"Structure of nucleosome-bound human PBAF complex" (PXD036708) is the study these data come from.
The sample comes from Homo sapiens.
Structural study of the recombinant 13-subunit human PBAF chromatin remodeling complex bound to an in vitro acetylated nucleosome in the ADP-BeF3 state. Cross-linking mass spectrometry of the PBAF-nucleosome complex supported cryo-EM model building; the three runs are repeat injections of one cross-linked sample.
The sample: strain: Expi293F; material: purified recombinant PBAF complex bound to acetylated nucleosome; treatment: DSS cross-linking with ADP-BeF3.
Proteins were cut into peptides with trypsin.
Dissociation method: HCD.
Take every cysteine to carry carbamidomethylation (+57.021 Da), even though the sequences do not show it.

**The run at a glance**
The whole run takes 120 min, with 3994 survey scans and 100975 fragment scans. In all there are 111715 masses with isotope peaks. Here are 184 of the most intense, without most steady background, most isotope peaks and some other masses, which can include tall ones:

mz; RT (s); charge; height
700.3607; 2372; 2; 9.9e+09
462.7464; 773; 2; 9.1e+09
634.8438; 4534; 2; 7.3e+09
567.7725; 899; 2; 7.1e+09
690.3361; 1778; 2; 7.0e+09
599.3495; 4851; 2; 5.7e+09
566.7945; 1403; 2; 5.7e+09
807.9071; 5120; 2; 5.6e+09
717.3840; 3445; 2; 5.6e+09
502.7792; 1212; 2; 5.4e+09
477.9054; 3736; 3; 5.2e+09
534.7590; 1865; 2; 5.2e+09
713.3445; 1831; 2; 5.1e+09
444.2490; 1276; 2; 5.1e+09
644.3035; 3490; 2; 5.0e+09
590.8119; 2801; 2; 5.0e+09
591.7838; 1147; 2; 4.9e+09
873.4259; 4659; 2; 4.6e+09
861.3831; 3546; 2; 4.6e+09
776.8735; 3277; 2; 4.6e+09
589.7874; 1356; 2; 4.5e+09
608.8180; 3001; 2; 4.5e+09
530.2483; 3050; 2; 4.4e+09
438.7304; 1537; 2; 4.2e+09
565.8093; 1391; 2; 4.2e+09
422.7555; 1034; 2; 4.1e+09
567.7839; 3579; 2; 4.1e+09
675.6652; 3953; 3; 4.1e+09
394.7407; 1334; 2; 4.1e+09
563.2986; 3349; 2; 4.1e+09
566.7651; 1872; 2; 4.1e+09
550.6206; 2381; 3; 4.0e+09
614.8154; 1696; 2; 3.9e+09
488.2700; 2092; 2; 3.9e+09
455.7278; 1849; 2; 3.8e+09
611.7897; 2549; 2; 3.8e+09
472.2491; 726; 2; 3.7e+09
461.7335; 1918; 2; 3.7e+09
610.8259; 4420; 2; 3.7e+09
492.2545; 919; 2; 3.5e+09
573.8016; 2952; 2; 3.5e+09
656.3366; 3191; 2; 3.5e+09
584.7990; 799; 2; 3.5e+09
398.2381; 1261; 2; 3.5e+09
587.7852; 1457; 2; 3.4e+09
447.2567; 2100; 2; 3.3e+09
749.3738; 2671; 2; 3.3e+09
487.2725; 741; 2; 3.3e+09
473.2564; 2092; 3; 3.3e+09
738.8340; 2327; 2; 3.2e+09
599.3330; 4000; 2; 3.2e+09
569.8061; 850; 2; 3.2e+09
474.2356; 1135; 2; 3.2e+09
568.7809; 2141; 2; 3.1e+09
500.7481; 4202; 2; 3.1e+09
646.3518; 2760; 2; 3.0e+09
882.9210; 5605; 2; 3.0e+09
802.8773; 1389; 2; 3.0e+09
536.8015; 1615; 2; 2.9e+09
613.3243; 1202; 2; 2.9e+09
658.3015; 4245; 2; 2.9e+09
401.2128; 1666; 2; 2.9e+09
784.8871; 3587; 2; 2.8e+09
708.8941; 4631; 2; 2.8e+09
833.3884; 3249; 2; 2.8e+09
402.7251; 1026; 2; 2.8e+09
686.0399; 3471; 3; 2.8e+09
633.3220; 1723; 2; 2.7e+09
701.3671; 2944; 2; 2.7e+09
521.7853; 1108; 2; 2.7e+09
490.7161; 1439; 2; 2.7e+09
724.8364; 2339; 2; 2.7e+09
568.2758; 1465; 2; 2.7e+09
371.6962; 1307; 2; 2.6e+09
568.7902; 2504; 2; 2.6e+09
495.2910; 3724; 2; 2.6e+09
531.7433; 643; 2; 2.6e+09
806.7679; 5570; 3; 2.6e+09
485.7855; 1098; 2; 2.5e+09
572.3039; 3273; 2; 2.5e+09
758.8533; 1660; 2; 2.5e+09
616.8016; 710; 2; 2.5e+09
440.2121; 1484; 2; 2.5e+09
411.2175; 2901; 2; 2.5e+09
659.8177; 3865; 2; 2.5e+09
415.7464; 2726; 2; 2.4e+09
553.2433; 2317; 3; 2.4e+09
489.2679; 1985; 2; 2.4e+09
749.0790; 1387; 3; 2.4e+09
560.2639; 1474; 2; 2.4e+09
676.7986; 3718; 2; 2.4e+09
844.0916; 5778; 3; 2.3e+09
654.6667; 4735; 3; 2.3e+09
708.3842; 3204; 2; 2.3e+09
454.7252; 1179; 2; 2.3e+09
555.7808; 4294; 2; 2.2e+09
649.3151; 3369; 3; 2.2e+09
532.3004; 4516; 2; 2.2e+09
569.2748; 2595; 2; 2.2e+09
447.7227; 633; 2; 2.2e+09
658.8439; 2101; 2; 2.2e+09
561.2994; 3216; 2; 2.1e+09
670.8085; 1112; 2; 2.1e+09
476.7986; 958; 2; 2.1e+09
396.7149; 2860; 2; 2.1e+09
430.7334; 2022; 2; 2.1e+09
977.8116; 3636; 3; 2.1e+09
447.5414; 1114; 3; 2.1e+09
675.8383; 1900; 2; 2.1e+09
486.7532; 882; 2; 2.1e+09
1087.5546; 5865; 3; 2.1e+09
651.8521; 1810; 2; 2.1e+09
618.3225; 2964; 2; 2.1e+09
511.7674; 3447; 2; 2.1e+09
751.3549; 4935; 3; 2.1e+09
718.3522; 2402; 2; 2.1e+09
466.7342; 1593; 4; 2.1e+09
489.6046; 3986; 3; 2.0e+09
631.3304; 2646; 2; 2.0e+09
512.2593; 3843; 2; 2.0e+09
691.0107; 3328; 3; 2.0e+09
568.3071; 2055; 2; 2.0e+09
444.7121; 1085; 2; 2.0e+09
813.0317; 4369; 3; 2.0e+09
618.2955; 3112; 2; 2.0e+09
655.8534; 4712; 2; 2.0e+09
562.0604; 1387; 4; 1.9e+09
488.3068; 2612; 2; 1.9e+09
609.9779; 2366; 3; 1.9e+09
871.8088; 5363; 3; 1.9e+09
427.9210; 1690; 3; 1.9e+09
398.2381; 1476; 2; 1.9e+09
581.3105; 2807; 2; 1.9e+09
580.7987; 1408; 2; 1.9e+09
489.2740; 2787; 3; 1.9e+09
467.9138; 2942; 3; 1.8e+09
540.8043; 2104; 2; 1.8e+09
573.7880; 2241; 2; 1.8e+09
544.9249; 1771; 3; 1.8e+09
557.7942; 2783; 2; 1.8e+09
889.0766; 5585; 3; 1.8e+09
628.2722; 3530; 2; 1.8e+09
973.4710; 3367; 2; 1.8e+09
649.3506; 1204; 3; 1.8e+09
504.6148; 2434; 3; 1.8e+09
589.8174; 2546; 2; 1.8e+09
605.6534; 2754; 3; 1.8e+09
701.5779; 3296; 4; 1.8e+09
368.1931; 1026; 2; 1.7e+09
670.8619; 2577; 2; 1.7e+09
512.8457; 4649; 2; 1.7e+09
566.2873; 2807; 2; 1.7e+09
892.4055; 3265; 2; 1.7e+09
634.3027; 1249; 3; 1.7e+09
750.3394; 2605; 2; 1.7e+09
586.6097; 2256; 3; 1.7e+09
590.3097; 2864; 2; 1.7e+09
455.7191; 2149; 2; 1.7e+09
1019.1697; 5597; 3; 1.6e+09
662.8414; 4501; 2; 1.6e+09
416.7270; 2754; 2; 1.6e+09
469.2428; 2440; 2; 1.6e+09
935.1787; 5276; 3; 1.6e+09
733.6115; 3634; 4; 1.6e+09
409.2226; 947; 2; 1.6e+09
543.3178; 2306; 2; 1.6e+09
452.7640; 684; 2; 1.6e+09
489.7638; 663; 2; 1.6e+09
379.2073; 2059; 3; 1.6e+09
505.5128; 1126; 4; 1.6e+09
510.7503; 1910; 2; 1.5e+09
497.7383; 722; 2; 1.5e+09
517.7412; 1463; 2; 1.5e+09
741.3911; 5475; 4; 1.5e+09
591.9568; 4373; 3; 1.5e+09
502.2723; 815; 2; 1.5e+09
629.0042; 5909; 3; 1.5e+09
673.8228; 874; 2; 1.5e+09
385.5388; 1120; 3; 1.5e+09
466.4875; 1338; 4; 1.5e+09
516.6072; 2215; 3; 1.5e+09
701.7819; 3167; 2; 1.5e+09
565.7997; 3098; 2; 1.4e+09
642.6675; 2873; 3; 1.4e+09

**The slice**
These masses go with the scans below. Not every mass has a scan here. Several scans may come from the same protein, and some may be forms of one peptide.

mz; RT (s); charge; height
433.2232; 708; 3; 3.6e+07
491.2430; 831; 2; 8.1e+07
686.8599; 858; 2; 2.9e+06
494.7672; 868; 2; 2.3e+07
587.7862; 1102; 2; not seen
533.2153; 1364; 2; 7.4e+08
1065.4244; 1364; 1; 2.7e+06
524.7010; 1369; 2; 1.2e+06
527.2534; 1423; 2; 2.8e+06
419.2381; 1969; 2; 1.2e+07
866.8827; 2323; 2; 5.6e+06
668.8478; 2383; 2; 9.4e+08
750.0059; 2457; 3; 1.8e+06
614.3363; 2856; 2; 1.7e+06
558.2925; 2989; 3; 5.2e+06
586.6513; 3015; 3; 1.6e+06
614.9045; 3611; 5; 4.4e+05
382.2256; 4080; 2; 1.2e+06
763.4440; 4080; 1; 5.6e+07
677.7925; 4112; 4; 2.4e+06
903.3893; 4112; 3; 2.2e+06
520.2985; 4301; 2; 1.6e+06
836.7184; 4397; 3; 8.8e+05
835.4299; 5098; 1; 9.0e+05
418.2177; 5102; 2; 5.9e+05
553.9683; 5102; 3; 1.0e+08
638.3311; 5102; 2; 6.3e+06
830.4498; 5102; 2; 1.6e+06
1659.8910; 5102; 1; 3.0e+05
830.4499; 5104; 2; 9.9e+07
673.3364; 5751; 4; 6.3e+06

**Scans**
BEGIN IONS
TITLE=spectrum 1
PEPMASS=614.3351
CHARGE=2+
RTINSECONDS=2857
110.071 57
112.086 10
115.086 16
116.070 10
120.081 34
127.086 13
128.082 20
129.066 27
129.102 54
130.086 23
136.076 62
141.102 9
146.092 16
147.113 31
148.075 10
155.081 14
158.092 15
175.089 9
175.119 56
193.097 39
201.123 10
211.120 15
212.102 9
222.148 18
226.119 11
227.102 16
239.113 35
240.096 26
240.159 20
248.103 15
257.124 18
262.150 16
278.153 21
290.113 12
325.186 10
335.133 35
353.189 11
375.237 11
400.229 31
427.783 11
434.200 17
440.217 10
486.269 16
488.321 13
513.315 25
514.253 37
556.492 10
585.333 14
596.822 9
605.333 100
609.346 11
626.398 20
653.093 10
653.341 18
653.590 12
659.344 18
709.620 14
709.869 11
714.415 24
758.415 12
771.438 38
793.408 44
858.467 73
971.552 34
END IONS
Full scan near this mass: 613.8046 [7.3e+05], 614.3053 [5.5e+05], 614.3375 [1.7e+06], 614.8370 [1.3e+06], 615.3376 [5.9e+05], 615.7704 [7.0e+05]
Peak identities:
175.12  y1 +R
262.15  y2 +S
375.24  y3 +L
488.32  y4 +L
714.42  y6 +PE
771.44  y7 +G
858.47  y8 +S
971.55  y9 +I
257.12  b2 +QQ
158.09  y1-17
239.11  b2-18
240.10  b2-17
440.22  b4-17
605.33  precursor-18^2
112.09  immonium R-17
First choice: QQISGPELLSR
P(correct): 99%

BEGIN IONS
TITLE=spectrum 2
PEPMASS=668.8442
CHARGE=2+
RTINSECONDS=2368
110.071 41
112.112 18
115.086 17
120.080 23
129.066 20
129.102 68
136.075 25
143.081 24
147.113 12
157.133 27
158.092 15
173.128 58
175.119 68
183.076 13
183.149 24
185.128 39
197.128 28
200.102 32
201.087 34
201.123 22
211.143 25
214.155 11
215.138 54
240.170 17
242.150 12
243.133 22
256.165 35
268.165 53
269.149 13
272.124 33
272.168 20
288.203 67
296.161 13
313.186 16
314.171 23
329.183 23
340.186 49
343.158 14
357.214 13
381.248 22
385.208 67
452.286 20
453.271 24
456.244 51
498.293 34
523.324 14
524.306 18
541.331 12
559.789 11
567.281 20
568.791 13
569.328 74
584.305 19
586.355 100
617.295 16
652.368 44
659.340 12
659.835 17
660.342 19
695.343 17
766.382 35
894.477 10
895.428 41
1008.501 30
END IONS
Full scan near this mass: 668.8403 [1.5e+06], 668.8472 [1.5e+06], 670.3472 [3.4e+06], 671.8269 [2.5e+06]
Peak identities:
175.12  y1 +R
567.28  y4 +TYQ
695.34  y5 +Q
766.38  y6 +A
895.43  y7 +E
1008.50  y8 +L
568.79  y9^2 +Q
201.12  b2 +SL
329.18  b3 +Q
158.09  y1-17
559.79  y9-18^2
173.13  a2
659.84  precursor-18^2
660.34  precursor-17^2
296.16  int LEA-18
314.17  int LEA
136.08  immonium Y
First choice: SLQLEAQTYQR
P(correct): 99%

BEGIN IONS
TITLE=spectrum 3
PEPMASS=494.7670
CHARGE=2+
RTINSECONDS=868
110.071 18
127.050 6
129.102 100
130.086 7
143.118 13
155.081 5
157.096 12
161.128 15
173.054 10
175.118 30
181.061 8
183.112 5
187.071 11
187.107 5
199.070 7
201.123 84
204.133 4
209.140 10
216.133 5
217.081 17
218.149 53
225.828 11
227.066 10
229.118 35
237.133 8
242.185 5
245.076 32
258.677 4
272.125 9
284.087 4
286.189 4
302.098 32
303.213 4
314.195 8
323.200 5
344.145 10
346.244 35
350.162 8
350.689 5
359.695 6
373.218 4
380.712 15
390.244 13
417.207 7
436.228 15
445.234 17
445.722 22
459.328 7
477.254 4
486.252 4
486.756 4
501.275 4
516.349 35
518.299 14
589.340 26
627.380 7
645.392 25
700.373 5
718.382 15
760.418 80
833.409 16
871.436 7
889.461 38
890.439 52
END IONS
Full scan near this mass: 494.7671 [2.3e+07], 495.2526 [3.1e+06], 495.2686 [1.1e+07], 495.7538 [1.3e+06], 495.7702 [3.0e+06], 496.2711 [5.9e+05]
Peak identities: nothing assigned
First choice: no reliable match

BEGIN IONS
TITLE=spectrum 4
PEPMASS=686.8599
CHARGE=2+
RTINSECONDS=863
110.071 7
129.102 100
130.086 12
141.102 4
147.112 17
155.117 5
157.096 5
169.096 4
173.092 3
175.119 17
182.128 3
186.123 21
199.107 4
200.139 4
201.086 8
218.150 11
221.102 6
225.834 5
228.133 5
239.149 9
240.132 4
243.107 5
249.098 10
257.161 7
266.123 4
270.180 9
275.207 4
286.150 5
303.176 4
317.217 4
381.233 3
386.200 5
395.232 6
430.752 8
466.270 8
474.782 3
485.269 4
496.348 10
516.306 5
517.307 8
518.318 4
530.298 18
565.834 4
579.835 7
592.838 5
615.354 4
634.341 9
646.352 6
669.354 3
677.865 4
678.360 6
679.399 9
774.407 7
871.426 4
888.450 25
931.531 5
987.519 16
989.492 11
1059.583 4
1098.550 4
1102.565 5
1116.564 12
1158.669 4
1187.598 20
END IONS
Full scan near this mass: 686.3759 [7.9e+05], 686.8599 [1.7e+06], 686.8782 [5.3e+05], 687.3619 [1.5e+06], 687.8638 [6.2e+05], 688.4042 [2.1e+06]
Peak identities:
175.12  y1 +R
303.18  y2 +Q
517.31  y4 +TI
646.35  y5 +E
774.41  y6 +Q
888.45  y7 +N
987.52  y8 +V
1116.56  y9 +E
1187.60  y10 +A
186.12  b2 +GK
257.16  b3 +A
386.20  b4 +E
485.27  b5 +V
286.15  y2-17
871.43  y7-17
1098.55  y9-18
169.10  b2-17
239.15  b3-18
240.13  b3-17
First choice: GKAEVNQETIQR
P(correct): 99%

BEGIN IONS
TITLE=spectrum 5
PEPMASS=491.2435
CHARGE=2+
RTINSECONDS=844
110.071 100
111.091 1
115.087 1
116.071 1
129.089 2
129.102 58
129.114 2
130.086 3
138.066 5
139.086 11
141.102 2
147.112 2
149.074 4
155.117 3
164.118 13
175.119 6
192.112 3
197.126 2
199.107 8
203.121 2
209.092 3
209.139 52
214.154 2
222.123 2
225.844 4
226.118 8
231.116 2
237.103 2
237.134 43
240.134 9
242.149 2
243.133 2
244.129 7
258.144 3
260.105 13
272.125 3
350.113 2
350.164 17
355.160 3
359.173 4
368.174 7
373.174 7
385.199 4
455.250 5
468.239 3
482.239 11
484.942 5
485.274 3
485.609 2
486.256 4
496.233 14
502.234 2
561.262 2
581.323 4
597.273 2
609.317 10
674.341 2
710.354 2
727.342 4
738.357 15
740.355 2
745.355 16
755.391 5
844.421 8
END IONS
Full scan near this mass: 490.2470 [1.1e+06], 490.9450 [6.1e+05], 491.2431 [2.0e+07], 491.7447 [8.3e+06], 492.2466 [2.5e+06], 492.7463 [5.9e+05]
Peak identities:
147.11  y1 +K
745.36  y6
844.42  y7 +V
237.13  b2 +HV
368.17  b3 +M
129.10  y1-18
130.09  y1-17
244.13  y2-17
355.16  y3-17
727.34  y6-18
350.16  b3-18
209.14  a2
482.24  precursor-18^2
203.12  int VM-28
231.12  int VM
243.13  int IE
110.07  immonium H
First choice: HVMIEE[-18.0106]NK
P(correct): 75%
Could also be: HVMIE[-18.0106]ENK (15%)
The site of the modification is ambiguous.

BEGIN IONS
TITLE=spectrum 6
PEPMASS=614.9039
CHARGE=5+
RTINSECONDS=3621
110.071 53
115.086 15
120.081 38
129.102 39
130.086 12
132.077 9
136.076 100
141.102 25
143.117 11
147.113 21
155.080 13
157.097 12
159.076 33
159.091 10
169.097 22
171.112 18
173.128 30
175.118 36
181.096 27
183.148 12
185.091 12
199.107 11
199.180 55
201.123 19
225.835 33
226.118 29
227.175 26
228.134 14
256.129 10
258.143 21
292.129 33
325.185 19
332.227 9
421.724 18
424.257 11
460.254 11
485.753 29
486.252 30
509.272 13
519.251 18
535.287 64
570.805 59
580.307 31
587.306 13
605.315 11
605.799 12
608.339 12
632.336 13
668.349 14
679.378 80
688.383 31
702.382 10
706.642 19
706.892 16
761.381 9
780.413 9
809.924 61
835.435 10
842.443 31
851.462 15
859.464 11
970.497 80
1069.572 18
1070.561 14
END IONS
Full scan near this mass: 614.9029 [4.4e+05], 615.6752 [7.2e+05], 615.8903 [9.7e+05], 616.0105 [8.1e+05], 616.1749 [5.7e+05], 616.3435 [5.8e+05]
Peak identities: nothing assigned
First choice: no reliable match

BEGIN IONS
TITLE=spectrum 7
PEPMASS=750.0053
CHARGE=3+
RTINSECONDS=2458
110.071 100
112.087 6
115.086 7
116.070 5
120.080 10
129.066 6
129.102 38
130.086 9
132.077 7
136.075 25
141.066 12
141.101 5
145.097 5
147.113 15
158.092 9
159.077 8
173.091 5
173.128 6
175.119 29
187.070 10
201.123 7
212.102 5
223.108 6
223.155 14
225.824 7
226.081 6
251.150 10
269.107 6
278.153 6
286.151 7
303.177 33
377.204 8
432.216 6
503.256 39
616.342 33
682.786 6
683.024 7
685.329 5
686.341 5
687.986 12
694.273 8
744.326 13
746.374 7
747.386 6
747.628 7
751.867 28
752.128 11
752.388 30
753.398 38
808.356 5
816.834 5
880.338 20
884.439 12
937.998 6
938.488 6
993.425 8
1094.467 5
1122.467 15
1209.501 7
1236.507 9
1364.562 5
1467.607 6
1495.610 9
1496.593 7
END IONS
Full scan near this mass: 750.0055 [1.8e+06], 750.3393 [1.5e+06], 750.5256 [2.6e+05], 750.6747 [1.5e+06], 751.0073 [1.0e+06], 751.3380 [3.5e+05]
Peak identities:
175.12  y1 +R
303.18  y2 +Q
432.22  y3 +E
503.26  y4 +A
616.34  y5 +I
753.40  y6 +H
377.20  y6^2
884.44  y7 +M
687.99  y17^3
187.07  b2 +AD
880.34  b8
993.43  b9 +L
1122.47  b10 +E
1236.51  b11 +N
1364.56  b12 +Q
682.79  b12^2
1495.61  b13 +M
816.83  b14^2 +H
158.09  y1-17
286.15  y2-17
159.08  a2
1094.47  a10
1467.61  a13
744.33  precursor-17^3
223.16  int HI-28
251.15  int HI
269.11  int MH
110.07  immonium H
112.09  immonium R-17
136.08  immonium Y
First choice: ADSYDRGDLENQMHIAEQR
P(correct): 99%

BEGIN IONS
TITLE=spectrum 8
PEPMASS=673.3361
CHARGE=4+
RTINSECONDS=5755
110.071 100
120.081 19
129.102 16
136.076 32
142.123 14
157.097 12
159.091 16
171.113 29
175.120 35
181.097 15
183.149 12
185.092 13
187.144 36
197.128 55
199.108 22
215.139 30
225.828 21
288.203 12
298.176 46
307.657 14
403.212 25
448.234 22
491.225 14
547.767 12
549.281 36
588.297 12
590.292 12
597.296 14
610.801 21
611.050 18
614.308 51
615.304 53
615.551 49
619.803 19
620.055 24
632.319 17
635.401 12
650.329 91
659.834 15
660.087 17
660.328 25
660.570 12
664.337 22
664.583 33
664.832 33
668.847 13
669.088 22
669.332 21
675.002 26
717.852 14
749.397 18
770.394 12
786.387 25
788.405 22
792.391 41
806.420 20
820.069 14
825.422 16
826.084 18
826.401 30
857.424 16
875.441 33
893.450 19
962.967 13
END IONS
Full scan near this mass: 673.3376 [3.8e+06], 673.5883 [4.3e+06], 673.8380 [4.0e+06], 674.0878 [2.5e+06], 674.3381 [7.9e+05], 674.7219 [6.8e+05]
Peak identities:
175.12  y1 +R
288.20  y2 +L
448.23  y3 +C
549.28  y4 +T
650.33  y5 +T
749.40  y6 +V
806.42  y7 +G
893.45  y8 +S
792.39  y22^3
619.80  y23^4 +T
215.14  b2 +LT
632.32  y5-18
788.41  y7-18
875.44  y8-18
197.13  b2-18
298.18  b3-18
962.97  b19-17^2
187.14  a2
129.10  int GV-28
157.10  int GV
171.11  int TP-28
181.10  int TP-18
199.11  int TP
110.07  immonium H
136.08  immonium Y
620.06  y23^4 M+1
First choice: LTTPTYGD[-18.0106]LNHLVSATMSGVTTCLR
P(correct): 10%
Could also be: LTTPTYGDLNHLVSAT[-18.0106]MSGVTTCLR (5%); LTTPT[-18.0106]YGDLNHLVSATMSGVTTCLR (5%); LTTPTYGDLNHLVS[-18.0106]ATMSGVTTCLR (5%); another sequence or form (75%)
The site of the modification is ambiguous.

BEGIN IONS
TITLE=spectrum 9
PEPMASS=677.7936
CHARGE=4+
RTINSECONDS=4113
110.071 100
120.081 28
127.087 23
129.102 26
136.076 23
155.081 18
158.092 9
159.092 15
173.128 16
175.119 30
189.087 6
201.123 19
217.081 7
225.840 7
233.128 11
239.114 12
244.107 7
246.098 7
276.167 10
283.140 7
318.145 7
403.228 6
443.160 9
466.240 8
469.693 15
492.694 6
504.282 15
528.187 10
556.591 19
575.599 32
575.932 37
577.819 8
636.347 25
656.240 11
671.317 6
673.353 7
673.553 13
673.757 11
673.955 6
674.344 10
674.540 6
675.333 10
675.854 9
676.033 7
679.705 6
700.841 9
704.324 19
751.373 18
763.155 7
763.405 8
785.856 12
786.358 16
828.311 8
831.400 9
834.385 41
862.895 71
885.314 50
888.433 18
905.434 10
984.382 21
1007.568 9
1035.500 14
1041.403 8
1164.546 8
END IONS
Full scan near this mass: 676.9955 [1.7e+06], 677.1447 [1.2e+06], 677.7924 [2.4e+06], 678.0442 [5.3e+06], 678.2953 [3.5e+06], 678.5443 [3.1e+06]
Peak identities:
175.12  y1 +R
466.24  y4 +SFG
636.35  y6 +GL
751.37  y7 +D
888.43  y8 +H
1035.50  y9 +F
1164.55  y10 +E
704.32  y12^2 +GW
785.86  y13^2 +Y
834.39  y14^2 +P
556.59  y14^3
862.90  y15^2 +G
575.60  y15^3
239.11  b2 +HT
528.19  b4 +CE
656.24  b5 +Q
885.31  b8 +GDG
443.16  b8^2
984.38  b9 +V
492.69  b9^2
1041.40  b10 +G
158.09  y1-17
127.09  int GP-28
155.08  int GP
173.13  int LS-28
201.12  int LS
244.11  int GW
318.15  int GPY
110.07  immonium H
120.08  immonium F
136.08  immonium Y
159.09  immonium W
575.93  y15^3 M+1
786.36  y13^2 M+1
First choice: HTCEQGDGVGPYGWEFHDGLSFGR
P(correct): 99%

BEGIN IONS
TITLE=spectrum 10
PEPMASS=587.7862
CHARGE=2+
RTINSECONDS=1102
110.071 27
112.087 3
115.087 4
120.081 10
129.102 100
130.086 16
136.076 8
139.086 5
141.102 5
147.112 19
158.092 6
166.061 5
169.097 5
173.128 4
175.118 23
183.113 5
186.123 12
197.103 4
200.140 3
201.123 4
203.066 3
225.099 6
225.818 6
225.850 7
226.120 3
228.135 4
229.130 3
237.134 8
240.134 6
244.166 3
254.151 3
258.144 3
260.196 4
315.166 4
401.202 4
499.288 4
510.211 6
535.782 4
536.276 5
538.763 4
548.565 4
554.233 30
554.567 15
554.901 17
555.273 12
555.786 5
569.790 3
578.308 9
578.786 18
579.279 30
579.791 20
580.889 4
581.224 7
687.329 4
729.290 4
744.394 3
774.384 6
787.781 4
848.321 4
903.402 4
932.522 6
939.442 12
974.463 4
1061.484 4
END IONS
Peak identities:
175.12  y1 +R
774.38  y7
903.40  y8 +E
974.46  y9 +A
1061.48  y10 +S
201.12  b2 +IS
401.20  b4 +AE
158.09  y1-17
183.11  b2-18
254.15  b3-18
173.13  a2
244.17  a3
578.79  precursor-18^2
579.28  precursor-17^2
112.09  immonium R-17
First choice: ISAEGGEQVER
P(correct): 80%
Could also be: another sequence or form (20%)

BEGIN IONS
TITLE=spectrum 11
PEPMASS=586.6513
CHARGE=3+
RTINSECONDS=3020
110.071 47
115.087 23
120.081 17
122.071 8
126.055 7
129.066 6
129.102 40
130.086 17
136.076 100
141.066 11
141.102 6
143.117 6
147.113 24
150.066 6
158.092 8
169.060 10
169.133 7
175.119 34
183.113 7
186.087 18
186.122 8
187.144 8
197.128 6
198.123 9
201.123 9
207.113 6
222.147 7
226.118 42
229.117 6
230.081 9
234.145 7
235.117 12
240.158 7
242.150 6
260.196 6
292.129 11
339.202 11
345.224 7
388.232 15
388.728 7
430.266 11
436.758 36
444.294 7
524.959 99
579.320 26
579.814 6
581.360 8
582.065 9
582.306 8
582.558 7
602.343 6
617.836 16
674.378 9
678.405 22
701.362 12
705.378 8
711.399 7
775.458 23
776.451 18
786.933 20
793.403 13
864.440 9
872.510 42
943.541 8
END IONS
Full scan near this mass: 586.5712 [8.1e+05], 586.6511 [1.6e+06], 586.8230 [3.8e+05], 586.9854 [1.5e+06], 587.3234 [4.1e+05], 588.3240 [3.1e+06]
Peak identities:
175.12  y1 +R
345.22  y3 +IG
444.29  y4 +V
581.36  y5 +H
678.41  y6 +P
775.46  y7 +P
388.23  y7^2
872.51  y8 +P
436.76  y8^2
943.54  y9 +A
617.84  y12^2 +GAY
674.38  y13^2 +L
786.93  y15^2 +PQ
524.96  y15^3
186.09  b2 +AN
169.06  b2-17
158.09  a2
129.07  int GA
198.12  int PQ-28
226.12  int PQ
235.12  int PH
242.15  int QL
292.13  int GAY
339.20  int PQL
110.07  immonium H
136.08  immonium Y
First choice: ANPQLGAYAPPPHVIGR
P(correct): 99%

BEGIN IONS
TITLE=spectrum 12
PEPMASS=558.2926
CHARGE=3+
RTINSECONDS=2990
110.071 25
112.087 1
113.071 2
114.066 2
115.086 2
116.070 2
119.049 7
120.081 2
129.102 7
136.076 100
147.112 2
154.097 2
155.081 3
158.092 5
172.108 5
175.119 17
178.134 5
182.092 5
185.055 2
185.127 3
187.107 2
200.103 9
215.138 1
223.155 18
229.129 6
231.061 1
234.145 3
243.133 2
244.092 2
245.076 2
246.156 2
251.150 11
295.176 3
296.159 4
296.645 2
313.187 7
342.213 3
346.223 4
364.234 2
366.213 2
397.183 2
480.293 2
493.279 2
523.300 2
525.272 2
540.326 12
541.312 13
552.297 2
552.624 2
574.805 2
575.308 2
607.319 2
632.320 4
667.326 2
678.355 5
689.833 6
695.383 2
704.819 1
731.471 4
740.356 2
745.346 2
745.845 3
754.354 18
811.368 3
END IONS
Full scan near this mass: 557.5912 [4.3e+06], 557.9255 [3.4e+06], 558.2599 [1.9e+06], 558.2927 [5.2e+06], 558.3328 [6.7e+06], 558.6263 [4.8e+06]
Peak identities:
147.11  y1 +K
234.15  y2 +S
731.47  y7
667.33  b8
754.35  b9 +S
811.37  b10 +G
129.10  y1-18
296.65  b7-18^2
397.18  b10-18^2
552.30  precursor-18^3
552.62  precursor-17^3
110.07  immonium H
First choice: HSLGGGTGSGMGTLLISK
P(correct): 30%
Could also be: HSLGGGTGSGMGTLLLSK (30%); another sequence or form (40%)
The I/L forms fit the peaks equally well.

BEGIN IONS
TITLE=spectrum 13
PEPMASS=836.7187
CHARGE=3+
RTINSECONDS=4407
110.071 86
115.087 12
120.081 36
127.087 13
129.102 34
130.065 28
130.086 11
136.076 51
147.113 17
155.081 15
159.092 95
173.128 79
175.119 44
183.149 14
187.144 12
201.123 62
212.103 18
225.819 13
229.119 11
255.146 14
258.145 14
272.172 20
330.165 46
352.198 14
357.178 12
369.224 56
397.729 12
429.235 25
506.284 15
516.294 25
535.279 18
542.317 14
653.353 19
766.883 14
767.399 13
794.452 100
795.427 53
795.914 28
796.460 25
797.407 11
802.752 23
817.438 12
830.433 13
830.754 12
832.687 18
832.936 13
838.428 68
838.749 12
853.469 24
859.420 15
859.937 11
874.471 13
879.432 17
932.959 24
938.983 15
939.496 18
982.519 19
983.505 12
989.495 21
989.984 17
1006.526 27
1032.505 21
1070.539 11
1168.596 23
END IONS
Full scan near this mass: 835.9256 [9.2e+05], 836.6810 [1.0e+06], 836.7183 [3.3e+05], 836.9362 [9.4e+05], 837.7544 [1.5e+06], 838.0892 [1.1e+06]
Peak identities:
175.12  y1 +R
516.29  y4 +PPF
879.43  y7 +DFT
201.12  b2 +VT
173.13  a2
110.07  immonium H
120.08  immonium F
136.08  immonium Y
First choice: VTYHPDGPEGQAYDVDFTPPFR
P(correct): 30%
Could also be: another sequence or form (70%)

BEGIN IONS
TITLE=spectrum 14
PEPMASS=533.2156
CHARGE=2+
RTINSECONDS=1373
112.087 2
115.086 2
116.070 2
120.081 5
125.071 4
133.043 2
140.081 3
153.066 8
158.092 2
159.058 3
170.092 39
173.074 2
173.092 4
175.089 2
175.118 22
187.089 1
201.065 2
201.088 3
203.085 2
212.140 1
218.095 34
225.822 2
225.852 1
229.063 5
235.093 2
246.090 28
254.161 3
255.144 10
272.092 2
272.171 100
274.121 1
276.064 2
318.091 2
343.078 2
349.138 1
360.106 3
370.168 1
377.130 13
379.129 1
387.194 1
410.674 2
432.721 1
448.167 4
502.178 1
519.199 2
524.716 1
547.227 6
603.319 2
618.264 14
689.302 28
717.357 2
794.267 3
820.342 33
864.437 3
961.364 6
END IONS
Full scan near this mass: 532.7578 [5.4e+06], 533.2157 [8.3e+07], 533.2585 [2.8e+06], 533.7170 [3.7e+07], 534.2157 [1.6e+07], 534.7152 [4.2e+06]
Peak identities:
175.12  y1 +R
272.17  y2 +P
387.19  y3 +D
547.23  y4 +C
274.12  y4^2
618.26  y5 +A
689.30  y6 +A
820.34  y7 +M
410.67  y7^2
246.09  b2 +NM
377.13  b3 +M
448.17  b4 +A
519.20  b5 +A
794.27  b7 +CD
158.09  y1-17
254.16  y2-18
255.14  y2-17
370.17  y3-17
229.06  b2-17
360.11  b3-17
502.18  b5-17
218.10  a2
349.14  a3
175.09  int MA-28
203.09  int MA
276.06  int CD
112.09  immonium R-17
133.04  immonium C(cam)
First choice: NMMAACDPR
P(correct): 99%

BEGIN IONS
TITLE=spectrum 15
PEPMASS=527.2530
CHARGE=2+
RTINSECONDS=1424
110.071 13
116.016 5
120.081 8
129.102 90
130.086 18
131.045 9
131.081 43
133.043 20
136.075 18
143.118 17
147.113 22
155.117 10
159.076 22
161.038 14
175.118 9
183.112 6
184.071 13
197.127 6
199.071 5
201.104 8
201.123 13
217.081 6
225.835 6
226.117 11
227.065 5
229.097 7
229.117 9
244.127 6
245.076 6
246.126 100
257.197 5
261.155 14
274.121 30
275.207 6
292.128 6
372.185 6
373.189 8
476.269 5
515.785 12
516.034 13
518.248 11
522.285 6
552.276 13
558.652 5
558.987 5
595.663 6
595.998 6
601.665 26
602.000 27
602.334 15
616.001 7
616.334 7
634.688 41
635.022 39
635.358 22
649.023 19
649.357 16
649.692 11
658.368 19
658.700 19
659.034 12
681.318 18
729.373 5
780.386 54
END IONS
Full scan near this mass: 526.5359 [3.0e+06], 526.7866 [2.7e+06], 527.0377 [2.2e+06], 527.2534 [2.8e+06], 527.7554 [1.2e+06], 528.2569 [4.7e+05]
Peak identities:
147.11  y1 +K
261.16  y2 +N
552.28  y4 +YQ
681.32  y5 +E
780.39  y6 +V
274.12  b2 +CI
373.19  b3 +V
129.10  y1-18
130.09  y1-17
244.13  y2-17
372.19  y3-17
133.04  a1
246.13  a2
518.25  precursor-18^2
136.08  immonium Y
First choice: CIVEYQNK
P(correct): 99%

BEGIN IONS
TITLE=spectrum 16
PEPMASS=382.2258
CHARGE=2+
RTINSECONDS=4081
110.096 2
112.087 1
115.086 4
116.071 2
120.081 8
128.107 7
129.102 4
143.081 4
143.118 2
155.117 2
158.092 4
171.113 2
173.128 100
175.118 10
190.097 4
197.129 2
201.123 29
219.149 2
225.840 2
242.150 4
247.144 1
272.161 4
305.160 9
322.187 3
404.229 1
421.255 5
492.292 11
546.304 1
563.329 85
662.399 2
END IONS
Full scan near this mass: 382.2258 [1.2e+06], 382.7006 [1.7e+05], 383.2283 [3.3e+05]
Peak identities:
175.12  y1 +R
322.19  y2 +F
421.26  y3 +V
492.29  y4 +A
563.33  y5 +A
662.40  y6 +V
201.12  b2 +TV
272.16  b3 +A
158.09  y1-17
305.16  y2-17
404.23  y3-17
546.30  y5-17
173.13  a2
115.09  int AA-28
143.08  int AA
143.12  int VA-28
171.11  int VA
219.15  int VF-28
242.15  int VAA
247.14  int VF
112.09  immonium R-17
120.08  immonium F
First choice: TVAAVFR
P(correct): 99%

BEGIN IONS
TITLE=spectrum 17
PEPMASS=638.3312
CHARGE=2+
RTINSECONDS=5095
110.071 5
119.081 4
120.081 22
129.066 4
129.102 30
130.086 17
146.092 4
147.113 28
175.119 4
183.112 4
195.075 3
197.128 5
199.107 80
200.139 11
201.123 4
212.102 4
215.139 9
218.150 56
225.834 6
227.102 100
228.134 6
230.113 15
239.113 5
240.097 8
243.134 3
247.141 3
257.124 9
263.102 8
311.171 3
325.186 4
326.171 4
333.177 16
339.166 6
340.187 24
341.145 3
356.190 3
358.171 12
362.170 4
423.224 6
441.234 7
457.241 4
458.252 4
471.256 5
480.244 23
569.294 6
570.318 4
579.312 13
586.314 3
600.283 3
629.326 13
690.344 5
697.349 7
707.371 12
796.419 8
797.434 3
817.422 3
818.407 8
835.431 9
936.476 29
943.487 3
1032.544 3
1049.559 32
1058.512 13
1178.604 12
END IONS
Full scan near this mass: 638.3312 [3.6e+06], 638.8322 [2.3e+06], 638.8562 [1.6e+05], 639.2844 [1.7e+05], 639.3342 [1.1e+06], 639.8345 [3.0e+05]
Peak identities:
147.11  y1 +K
218.15  y2 +A
333.18  y3 +D
480.24  y4 +F
579.31  y5 +V
707.37  y6 +Q
835.43  y7 +Q
936.48  y8 +T
1049.56  y9 +L
1178.60  y10 +E
227.10  b2 +PE
340.19  b3 +L
441.23  b4 +T
569.29  b5 +Q
697.35  b6 +Q
796.42  b7 +V
943.49  b8 +F
1058.51  b9 +D
129.10  y1-18
130.09  y1-17
200.14  y2-18
201.12  y2-17
690.34  y6-17
817.42  y7-18
818.41  y7-17
1032.54  y9-17
423.22  b4-18
199.11  a2
629.33  precursor-18^2
197.13  int LT-18
212.10  int TQ-18
215.14  int LT
228.13  int QV
230.11  int TQ
243.13  int EL
257.12  int QQ
263.10  int FD
356.19  int QQV
358.17  int TQQ
362.17  int VFD
457.24  int TQQV
471.26  int LTQQ
120.08  immonium F
First choice: PELTQQVFDAK
P(correct): 99%

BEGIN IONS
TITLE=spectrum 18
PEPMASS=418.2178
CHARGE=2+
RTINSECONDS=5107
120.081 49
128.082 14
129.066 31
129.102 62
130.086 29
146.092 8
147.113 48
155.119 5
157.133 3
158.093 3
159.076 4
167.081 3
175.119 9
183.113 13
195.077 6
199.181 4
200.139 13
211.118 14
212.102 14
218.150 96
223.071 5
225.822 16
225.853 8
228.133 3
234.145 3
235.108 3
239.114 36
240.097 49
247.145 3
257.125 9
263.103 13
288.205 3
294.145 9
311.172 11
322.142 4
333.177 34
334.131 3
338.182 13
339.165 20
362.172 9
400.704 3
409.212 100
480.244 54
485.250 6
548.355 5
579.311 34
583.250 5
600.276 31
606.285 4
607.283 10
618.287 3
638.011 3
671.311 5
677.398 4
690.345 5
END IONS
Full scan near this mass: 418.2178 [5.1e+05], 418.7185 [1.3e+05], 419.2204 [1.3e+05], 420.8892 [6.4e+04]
Against scan 17, the neutral mass is about 440.23 Da lighter. The two peak together, so the shorter may have broken off the longer in the ion source. Recurring here: scan 17's y1, y2, y3, y4 and y5. Moved by the same mass: that scan's b6 to 257.13 (b2 here), b9 to 618.29 (b5 here).
Peak identities:
147.11  y1 +K
218.15  y2 +A
333.18  y3 +D
480.24  y4 +F
579.31  y5 +V
257.13  b2 +QQ
618.29  b5 +VFD
129.10  y1-18
130.09  y1-17
200.14  y2-18
690.35  y6-17
239.11  b2-18
240.10  b2-17
338.18  b3-18
339.17  b3-17
485.25  b4-18
600.28  b5-18
671.31  b6-18
409.21  precursor-18^2
228.13  int QV
235.11  int FD-28
247.15  int VF
263.10  int FD
362.17  int VFD
120.08  immonium F
First choice: QQVFDAK
P(correct): 99%

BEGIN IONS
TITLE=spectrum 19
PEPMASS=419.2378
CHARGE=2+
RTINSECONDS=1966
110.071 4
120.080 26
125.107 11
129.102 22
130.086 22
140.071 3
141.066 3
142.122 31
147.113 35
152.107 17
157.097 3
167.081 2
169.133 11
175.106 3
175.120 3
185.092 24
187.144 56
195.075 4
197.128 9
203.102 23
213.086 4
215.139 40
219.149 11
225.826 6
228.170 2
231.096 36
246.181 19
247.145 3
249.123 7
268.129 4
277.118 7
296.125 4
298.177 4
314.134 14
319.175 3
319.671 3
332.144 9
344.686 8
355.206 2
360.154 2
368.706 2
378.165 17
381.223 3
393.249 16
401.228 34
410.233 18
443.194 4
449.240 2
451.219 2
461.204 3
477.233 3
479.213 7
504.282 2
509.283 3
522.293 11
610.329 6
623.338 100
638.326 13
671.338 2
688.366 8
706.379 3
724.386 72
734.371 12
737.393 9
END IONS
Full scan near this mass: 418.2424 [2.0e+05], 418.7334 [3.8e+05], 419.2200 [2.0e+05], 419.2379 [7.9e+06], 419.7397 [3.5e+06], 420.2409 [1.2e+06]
Peak identities:
147.11  y1 +K
246.18  y2 +V
393.25  y3 +F
522.29  y4 +E
623.34  y5 +T
724.39  y6 +T
215.14  b2 +LT
129.10  y1-18
130.09  y1-17
228.17  y2-18
504.28  y4-18
706.38  y6-18
197.13  b2-18
298.18  b3-18
187.14  a2
410.23  precursor-18^2
175.11  int TT-28
185.09  int TT-18
203.10  int TT
213.09  int TE-18
219.15  int FV-28
231.10  int TE
247.15  int FV
249.12  int EF-28
277.12  int EF
314.13  int TTE-18
332.14  int TTE
360.15  int TEF-18
378.17  int TEF
477.23  int TEFV
479.21  int TTEF
120.08  immonium F
First choice: LTTEFVK
P(correct): 98%

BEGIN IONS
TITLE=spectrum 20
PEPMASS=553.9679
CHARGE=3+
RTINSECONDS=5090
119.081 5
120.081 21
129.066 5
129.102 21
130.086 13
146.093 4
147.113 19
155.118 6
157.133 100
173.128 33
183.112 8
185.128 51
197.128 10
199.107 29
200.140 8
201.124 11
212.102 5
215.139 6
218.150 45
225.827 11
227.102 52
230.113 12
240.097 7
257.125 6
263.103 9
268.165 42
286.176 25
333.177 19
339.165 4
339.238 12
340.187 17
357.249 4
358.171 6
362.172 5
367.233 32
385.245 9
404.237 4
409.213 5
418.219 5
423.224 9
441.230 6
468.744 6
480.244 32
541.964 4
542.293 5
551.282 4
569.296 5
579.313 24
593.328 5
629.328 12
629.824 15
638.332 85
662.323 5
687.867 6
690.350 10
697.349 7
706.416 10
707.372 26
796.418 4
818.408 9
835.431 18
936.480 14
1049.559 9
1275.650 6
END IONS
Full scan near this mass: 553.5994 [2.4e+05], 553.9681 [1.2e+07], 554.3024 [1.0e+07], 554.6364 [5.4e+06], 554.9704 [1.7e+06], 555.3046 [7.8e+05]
Compared with scan 17, the neutral mass is about 384.23 Da heavier. The two peak together, so the shorter may have broken off the longer in the ion source. Recurring here: that scan's y2, y3, y4, y5, y6, y7, y8 and y9.
Peak identities:
147.11  y1 +K
218.15  y2 +A
333.18  y3 +D
480.24  y4 +F
579.31  y5 +V
707.37  y6 +Q
835.43  y7 +Q
418.22  y7^2
936.48  y8 +T
468.74  y8^2
1049.56  y9 +L
1275.65  y11 +PE
638.33  y11^2
687.87  y12^2 +V
185.13  b2 +AL
286.18  b3 +T
385.25  b4 +V
129.10  y1-18
130.09  y1-17
200.14  y2-18
201.12  y2-17
690.35  y6-17
818.41  y7-17
409.21  y7-18^2
629.33  y11-18^2
629.82  y11-17^2
268.17  b3-18
367.23  b4-18
593.33  b6-18
706.42  b7-18
157.13  a2
357.25  a4
197.13  int VP
199.11  int PE-28
212.10  int TQ-18
215.14  int LT
227.10  int PE
230.11  int TQ
257.13  int QQ
263.10  int FD
340.19  int PEL
358.17  int TQQ
362.17  int VFD
569.30  int PELTQ
697.35  int PELTQQ
120.08  immonium F
First choice: ALTVPELTQQVFDAK
P(correct): 99%

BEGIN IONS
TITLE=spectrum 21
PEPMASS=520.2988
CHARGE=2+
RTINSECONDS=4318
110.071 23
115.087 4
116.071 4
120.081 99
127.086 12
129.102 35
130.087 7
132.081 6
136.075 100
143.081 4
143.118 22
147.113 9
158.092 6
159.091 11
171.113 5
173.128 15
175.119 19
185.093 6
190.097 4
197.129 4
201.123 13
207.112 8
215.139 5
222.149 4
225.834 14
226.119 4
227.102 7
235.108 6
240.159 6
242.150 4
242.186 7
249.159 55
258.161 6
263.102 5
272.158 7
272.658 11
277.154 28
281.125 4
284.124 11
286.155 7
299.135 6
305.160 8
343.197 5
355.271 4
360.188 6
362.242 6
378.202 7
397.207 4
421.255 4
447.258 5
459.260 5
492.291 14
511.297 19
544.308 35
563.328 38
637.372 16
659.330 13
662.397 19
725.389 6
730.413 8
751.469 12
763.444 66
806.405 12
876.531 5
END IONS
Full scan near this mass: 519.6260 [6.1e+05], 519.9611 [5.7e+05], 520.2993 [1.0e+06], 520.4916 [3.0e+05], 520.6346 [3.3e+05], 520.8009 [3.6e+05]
Compared with scan 16, this peptide measures about 276.15 Da heavier. Shared peaks include that scan's y1, y3, y4, y5 and y6.
Peak identities:
175.12  y1 +R
421.26  y3 +VF
492.29  y4 +A
563.33  y5 +A
662.40  y6 +V
763.44  y7 +T
876.53  y8 +L
277.15  b2 +YL
378.20  b3 +T
158.09  y1-17
305.16  y2-17
360.19  b3-18
459.26  b4-18
249.16  a2
511.30  precursor-18^2
115.09  int AA-28
143.08  int AA
143.12  int VA-28
171.11  int VA
173.13  int TV-28
197.13  int LT-18
201.12  int TV
215.14  int LT
242.15  int VAA
272.16  int TVA
343.20  int TVAA
120.08  immonium F
136.08  immonium Y
First choice: YLTVAAVFR
P(correct): 99%
Apparently also in the isolation window: LKIPEGLFDPSNVK, charge 3, m/z 519.63; its peaks: y1 147.11, b2 242.19, b3 355.27, y4 447.26, y5 544.31, y6 659.33, b7 751.47, y7 806.41

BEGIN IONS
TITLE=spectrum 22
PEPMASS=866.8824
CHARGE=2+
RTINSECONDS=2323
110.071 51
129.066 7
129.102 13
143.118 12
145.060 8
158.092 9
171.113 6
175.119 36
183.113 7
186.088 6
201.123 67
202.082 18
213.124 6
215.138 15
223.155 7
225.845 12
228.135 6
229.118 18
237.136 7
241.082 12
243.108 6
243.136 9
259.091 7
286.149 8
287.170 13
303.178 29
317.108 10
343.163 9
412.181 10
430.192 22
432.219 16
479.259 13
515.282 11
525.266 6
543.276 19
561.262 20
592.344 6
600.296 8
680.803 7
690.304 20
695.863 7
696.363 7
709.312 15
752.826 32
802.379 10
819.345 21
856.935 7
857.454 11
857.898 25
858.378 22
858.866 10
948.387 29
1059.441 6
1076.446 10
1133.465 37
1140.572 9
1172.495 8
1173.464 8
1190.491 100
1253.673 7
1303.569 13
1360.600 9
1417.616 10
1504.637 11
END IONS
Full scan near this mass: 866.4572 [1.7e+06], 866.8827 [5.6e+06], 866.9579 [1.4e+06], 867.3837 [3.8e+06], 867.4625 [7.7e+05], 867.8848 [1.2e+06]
Peak identities:
175.12  y1 +R
303.18  y2 +Q
432.22  y3 +E
561.26  y4 +E
690.30  y5 +E
819.35  y6 +E
948.39  y7 +E
1076.45  y8 +Q
1133.47  y9 +G
1190.49  y10 +G
1303.57  y11 +L
1360.60  y12 +G
680.80  y12^2
1417.62  y13 +G
709.31  y13^2
1504.64  y14 +S
752.83  y14^2
229.12  b2 +DL
430.19  b5 +SGG
543.28  b6 +L
600.30  b7 +G
1172.50  b12
158.09  y1-17
286.15  y2-17
1173.46  y10-17
412.18  b5-18
525.27  b6-18
201.12  a2
515.28  a6
143.12  int GL-28
145.06  int SG
171.11  int GL
186.09  int GQ
202.08  int SGG
228.14  int GGL
241.08  int EE-18
243.11  int GGQ
259.09  int EE
First choice: DLSGGLGGQEEEEEQR
P(correct): 99%

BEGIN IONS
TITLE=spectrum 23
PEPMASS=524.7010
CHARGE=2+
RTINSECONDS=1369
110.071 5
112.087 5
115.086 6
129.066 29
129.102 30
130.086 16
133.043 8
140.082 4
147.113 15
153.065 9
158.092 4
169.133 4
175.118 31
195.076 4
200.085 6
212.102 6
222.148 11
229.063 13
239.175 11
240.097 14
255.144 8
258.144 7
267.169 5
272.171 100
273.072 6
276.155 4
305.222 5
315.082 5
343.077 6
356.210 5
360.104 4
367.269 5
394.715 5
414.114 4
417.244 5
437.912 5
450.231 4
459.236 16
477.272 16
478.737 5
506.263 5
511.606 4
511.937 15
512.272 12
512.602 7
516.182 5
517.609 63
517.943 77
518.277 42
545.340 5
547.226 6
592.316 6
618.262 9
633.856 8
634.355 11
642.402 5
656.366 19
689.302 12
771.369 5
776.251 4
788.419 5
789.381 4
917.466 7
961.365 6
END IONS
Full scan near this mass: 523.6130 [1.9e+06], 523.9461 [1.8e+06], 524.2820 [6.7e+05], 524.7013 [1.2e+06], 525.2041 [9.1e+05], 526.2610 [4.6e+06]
Compared with scan 14, the neutral mass is about 17.03 Da lighter. Shared peaks include scan 14's y1, y2, y4, y5 and y6. Shifted by that mass: scan 14's b2 to 229.06, b3 to 360.10.
Peak identities:
175.12  y1 +R
272.17  y2 +P
547.23  y4 +CD
618.26  y5 +A
689.30  y6 +A
229.06  b2 +N[-17.0265]M
360.10  b3 +M
158.09  y1-17
255.14  y2-17
343.08  b3-17
414.11  b4-17
112.09  immonium R-17
133.04  immonium C(cam)
First choice: N[-17.0265]MMAACDPR
P(correct): 70%
Could also be: another sequence or form (30%)

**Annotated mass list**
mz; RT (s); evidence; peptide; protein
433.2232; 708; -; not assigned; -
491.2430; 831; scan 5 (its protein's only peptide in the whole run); HVMIEE[-18.0106]NK (site uncertain); ANO5 (rests on one peptide)
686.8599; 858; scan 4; GKAEVNQETIQR; SS18L2
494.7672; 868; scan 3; not assigned; -
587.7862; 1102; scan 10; ISAEGGEQVER (uncertain); APOL2, if the peptide is right
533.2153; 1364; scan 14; NMMAACDPR; TUBB (or a close relative)
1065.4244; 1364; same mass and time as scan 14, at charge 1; NMMAACDPR; TUBB (or a close relative)
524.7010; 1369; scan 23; N[-17.0265]MMAACDPR (uncertain); TUBB (or a close relative), if the peptide is right
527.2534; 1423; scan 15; CIVEYQNK; SS18L2
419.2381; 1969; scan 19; LTTEFVK; MOGS
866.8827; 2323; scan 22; DLSGGLGGQEEEEEQR; INO80B
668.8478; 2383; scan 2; SLQLEAQTYQR; ARIH2
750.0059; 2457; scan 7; ADSYDRGDLENQMHIAEQR; ARIH2
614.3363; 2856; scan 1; QQISGPELLSR; RLIM
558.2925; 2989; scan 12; HSLGGGTGSGMGTLLISK (only a guess); TUBB (or a close relative), if the peptide is right
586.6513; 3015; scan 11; ANPQLGAYAPPPHVIGR; APOL2
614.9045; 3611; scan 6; not assigned; -
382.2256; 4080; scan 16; TVAAVFR; TUBB (or a close relative)
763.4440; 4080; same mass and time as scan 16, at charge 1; TVAAVFR; TUBB (or a close relative)
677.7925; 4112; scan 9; HTCEQGDGVGPYGWEFHDGLSFGR; MOGS
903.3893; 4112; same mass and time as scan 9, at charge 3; HTCEQGDGVGPYGWEFHDGLSFGR; MOGS
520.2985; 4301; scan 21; YLTVAAVFR; TUBB (or a close relative)
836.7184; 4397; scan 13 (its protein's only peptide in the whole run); VTYHPDGPEGQAYDVDFTPPFR (only a guess); KARS1, if the peptide is right (rests on one peptide)
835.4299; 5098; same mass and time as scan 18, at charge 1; QQVFDAK; TUBB
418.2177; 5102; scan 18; QQVFDAK; TUBB
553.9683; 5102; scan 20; ALTVPELTQQVFDAK; TUBB
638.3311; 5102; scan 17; PELTQQVFDAK; TUBB
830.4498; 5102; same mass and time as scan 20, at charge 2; ALTVPELTQQVFDAK; TUBB
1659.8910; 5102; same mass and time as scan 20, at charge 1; ALTVPELTQQVFDAK; TUBB
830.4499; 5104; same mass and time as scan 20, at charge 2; ALTVPELTQQVFDAK; TUBB
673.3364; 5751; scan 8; LTTPTYGD[-18.0106]LNHLVSATMSGVTTCLR (only a guess); TUBB (or a close relative), if the peptide is right

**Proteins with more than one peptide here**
- Scans 2 and 7: 2 peptides of E3 ubiquitin-protein ligase ARIH2 (ARIH2, O95376). These scans cover residues 378-388 and 464-482 of its 493 residues.
- Scans 4 and 15: 2 peptides of SS18-like protein 2 (SS18L2, Q9UHA2). These scans cover residues 12-23 and 34-41 of its 77 residues.
- Scans 9 and 19: 2 peptides of Mannosyl-oligosaccharide glucosidase (MOGS, Q13724). These scans cover residues 135-158 and 168-174 of its 837 residues.
- Scans 14, 16, 17, 18, 20 and 21: 6 peptides of Tubulin beta chain (TUBB, P07437). These scans cover residues 283-306 and 310-318 of its 444 residues. 3 of the peptides could also come from a close relative. Scans 8, 12 and 23 may belong here too.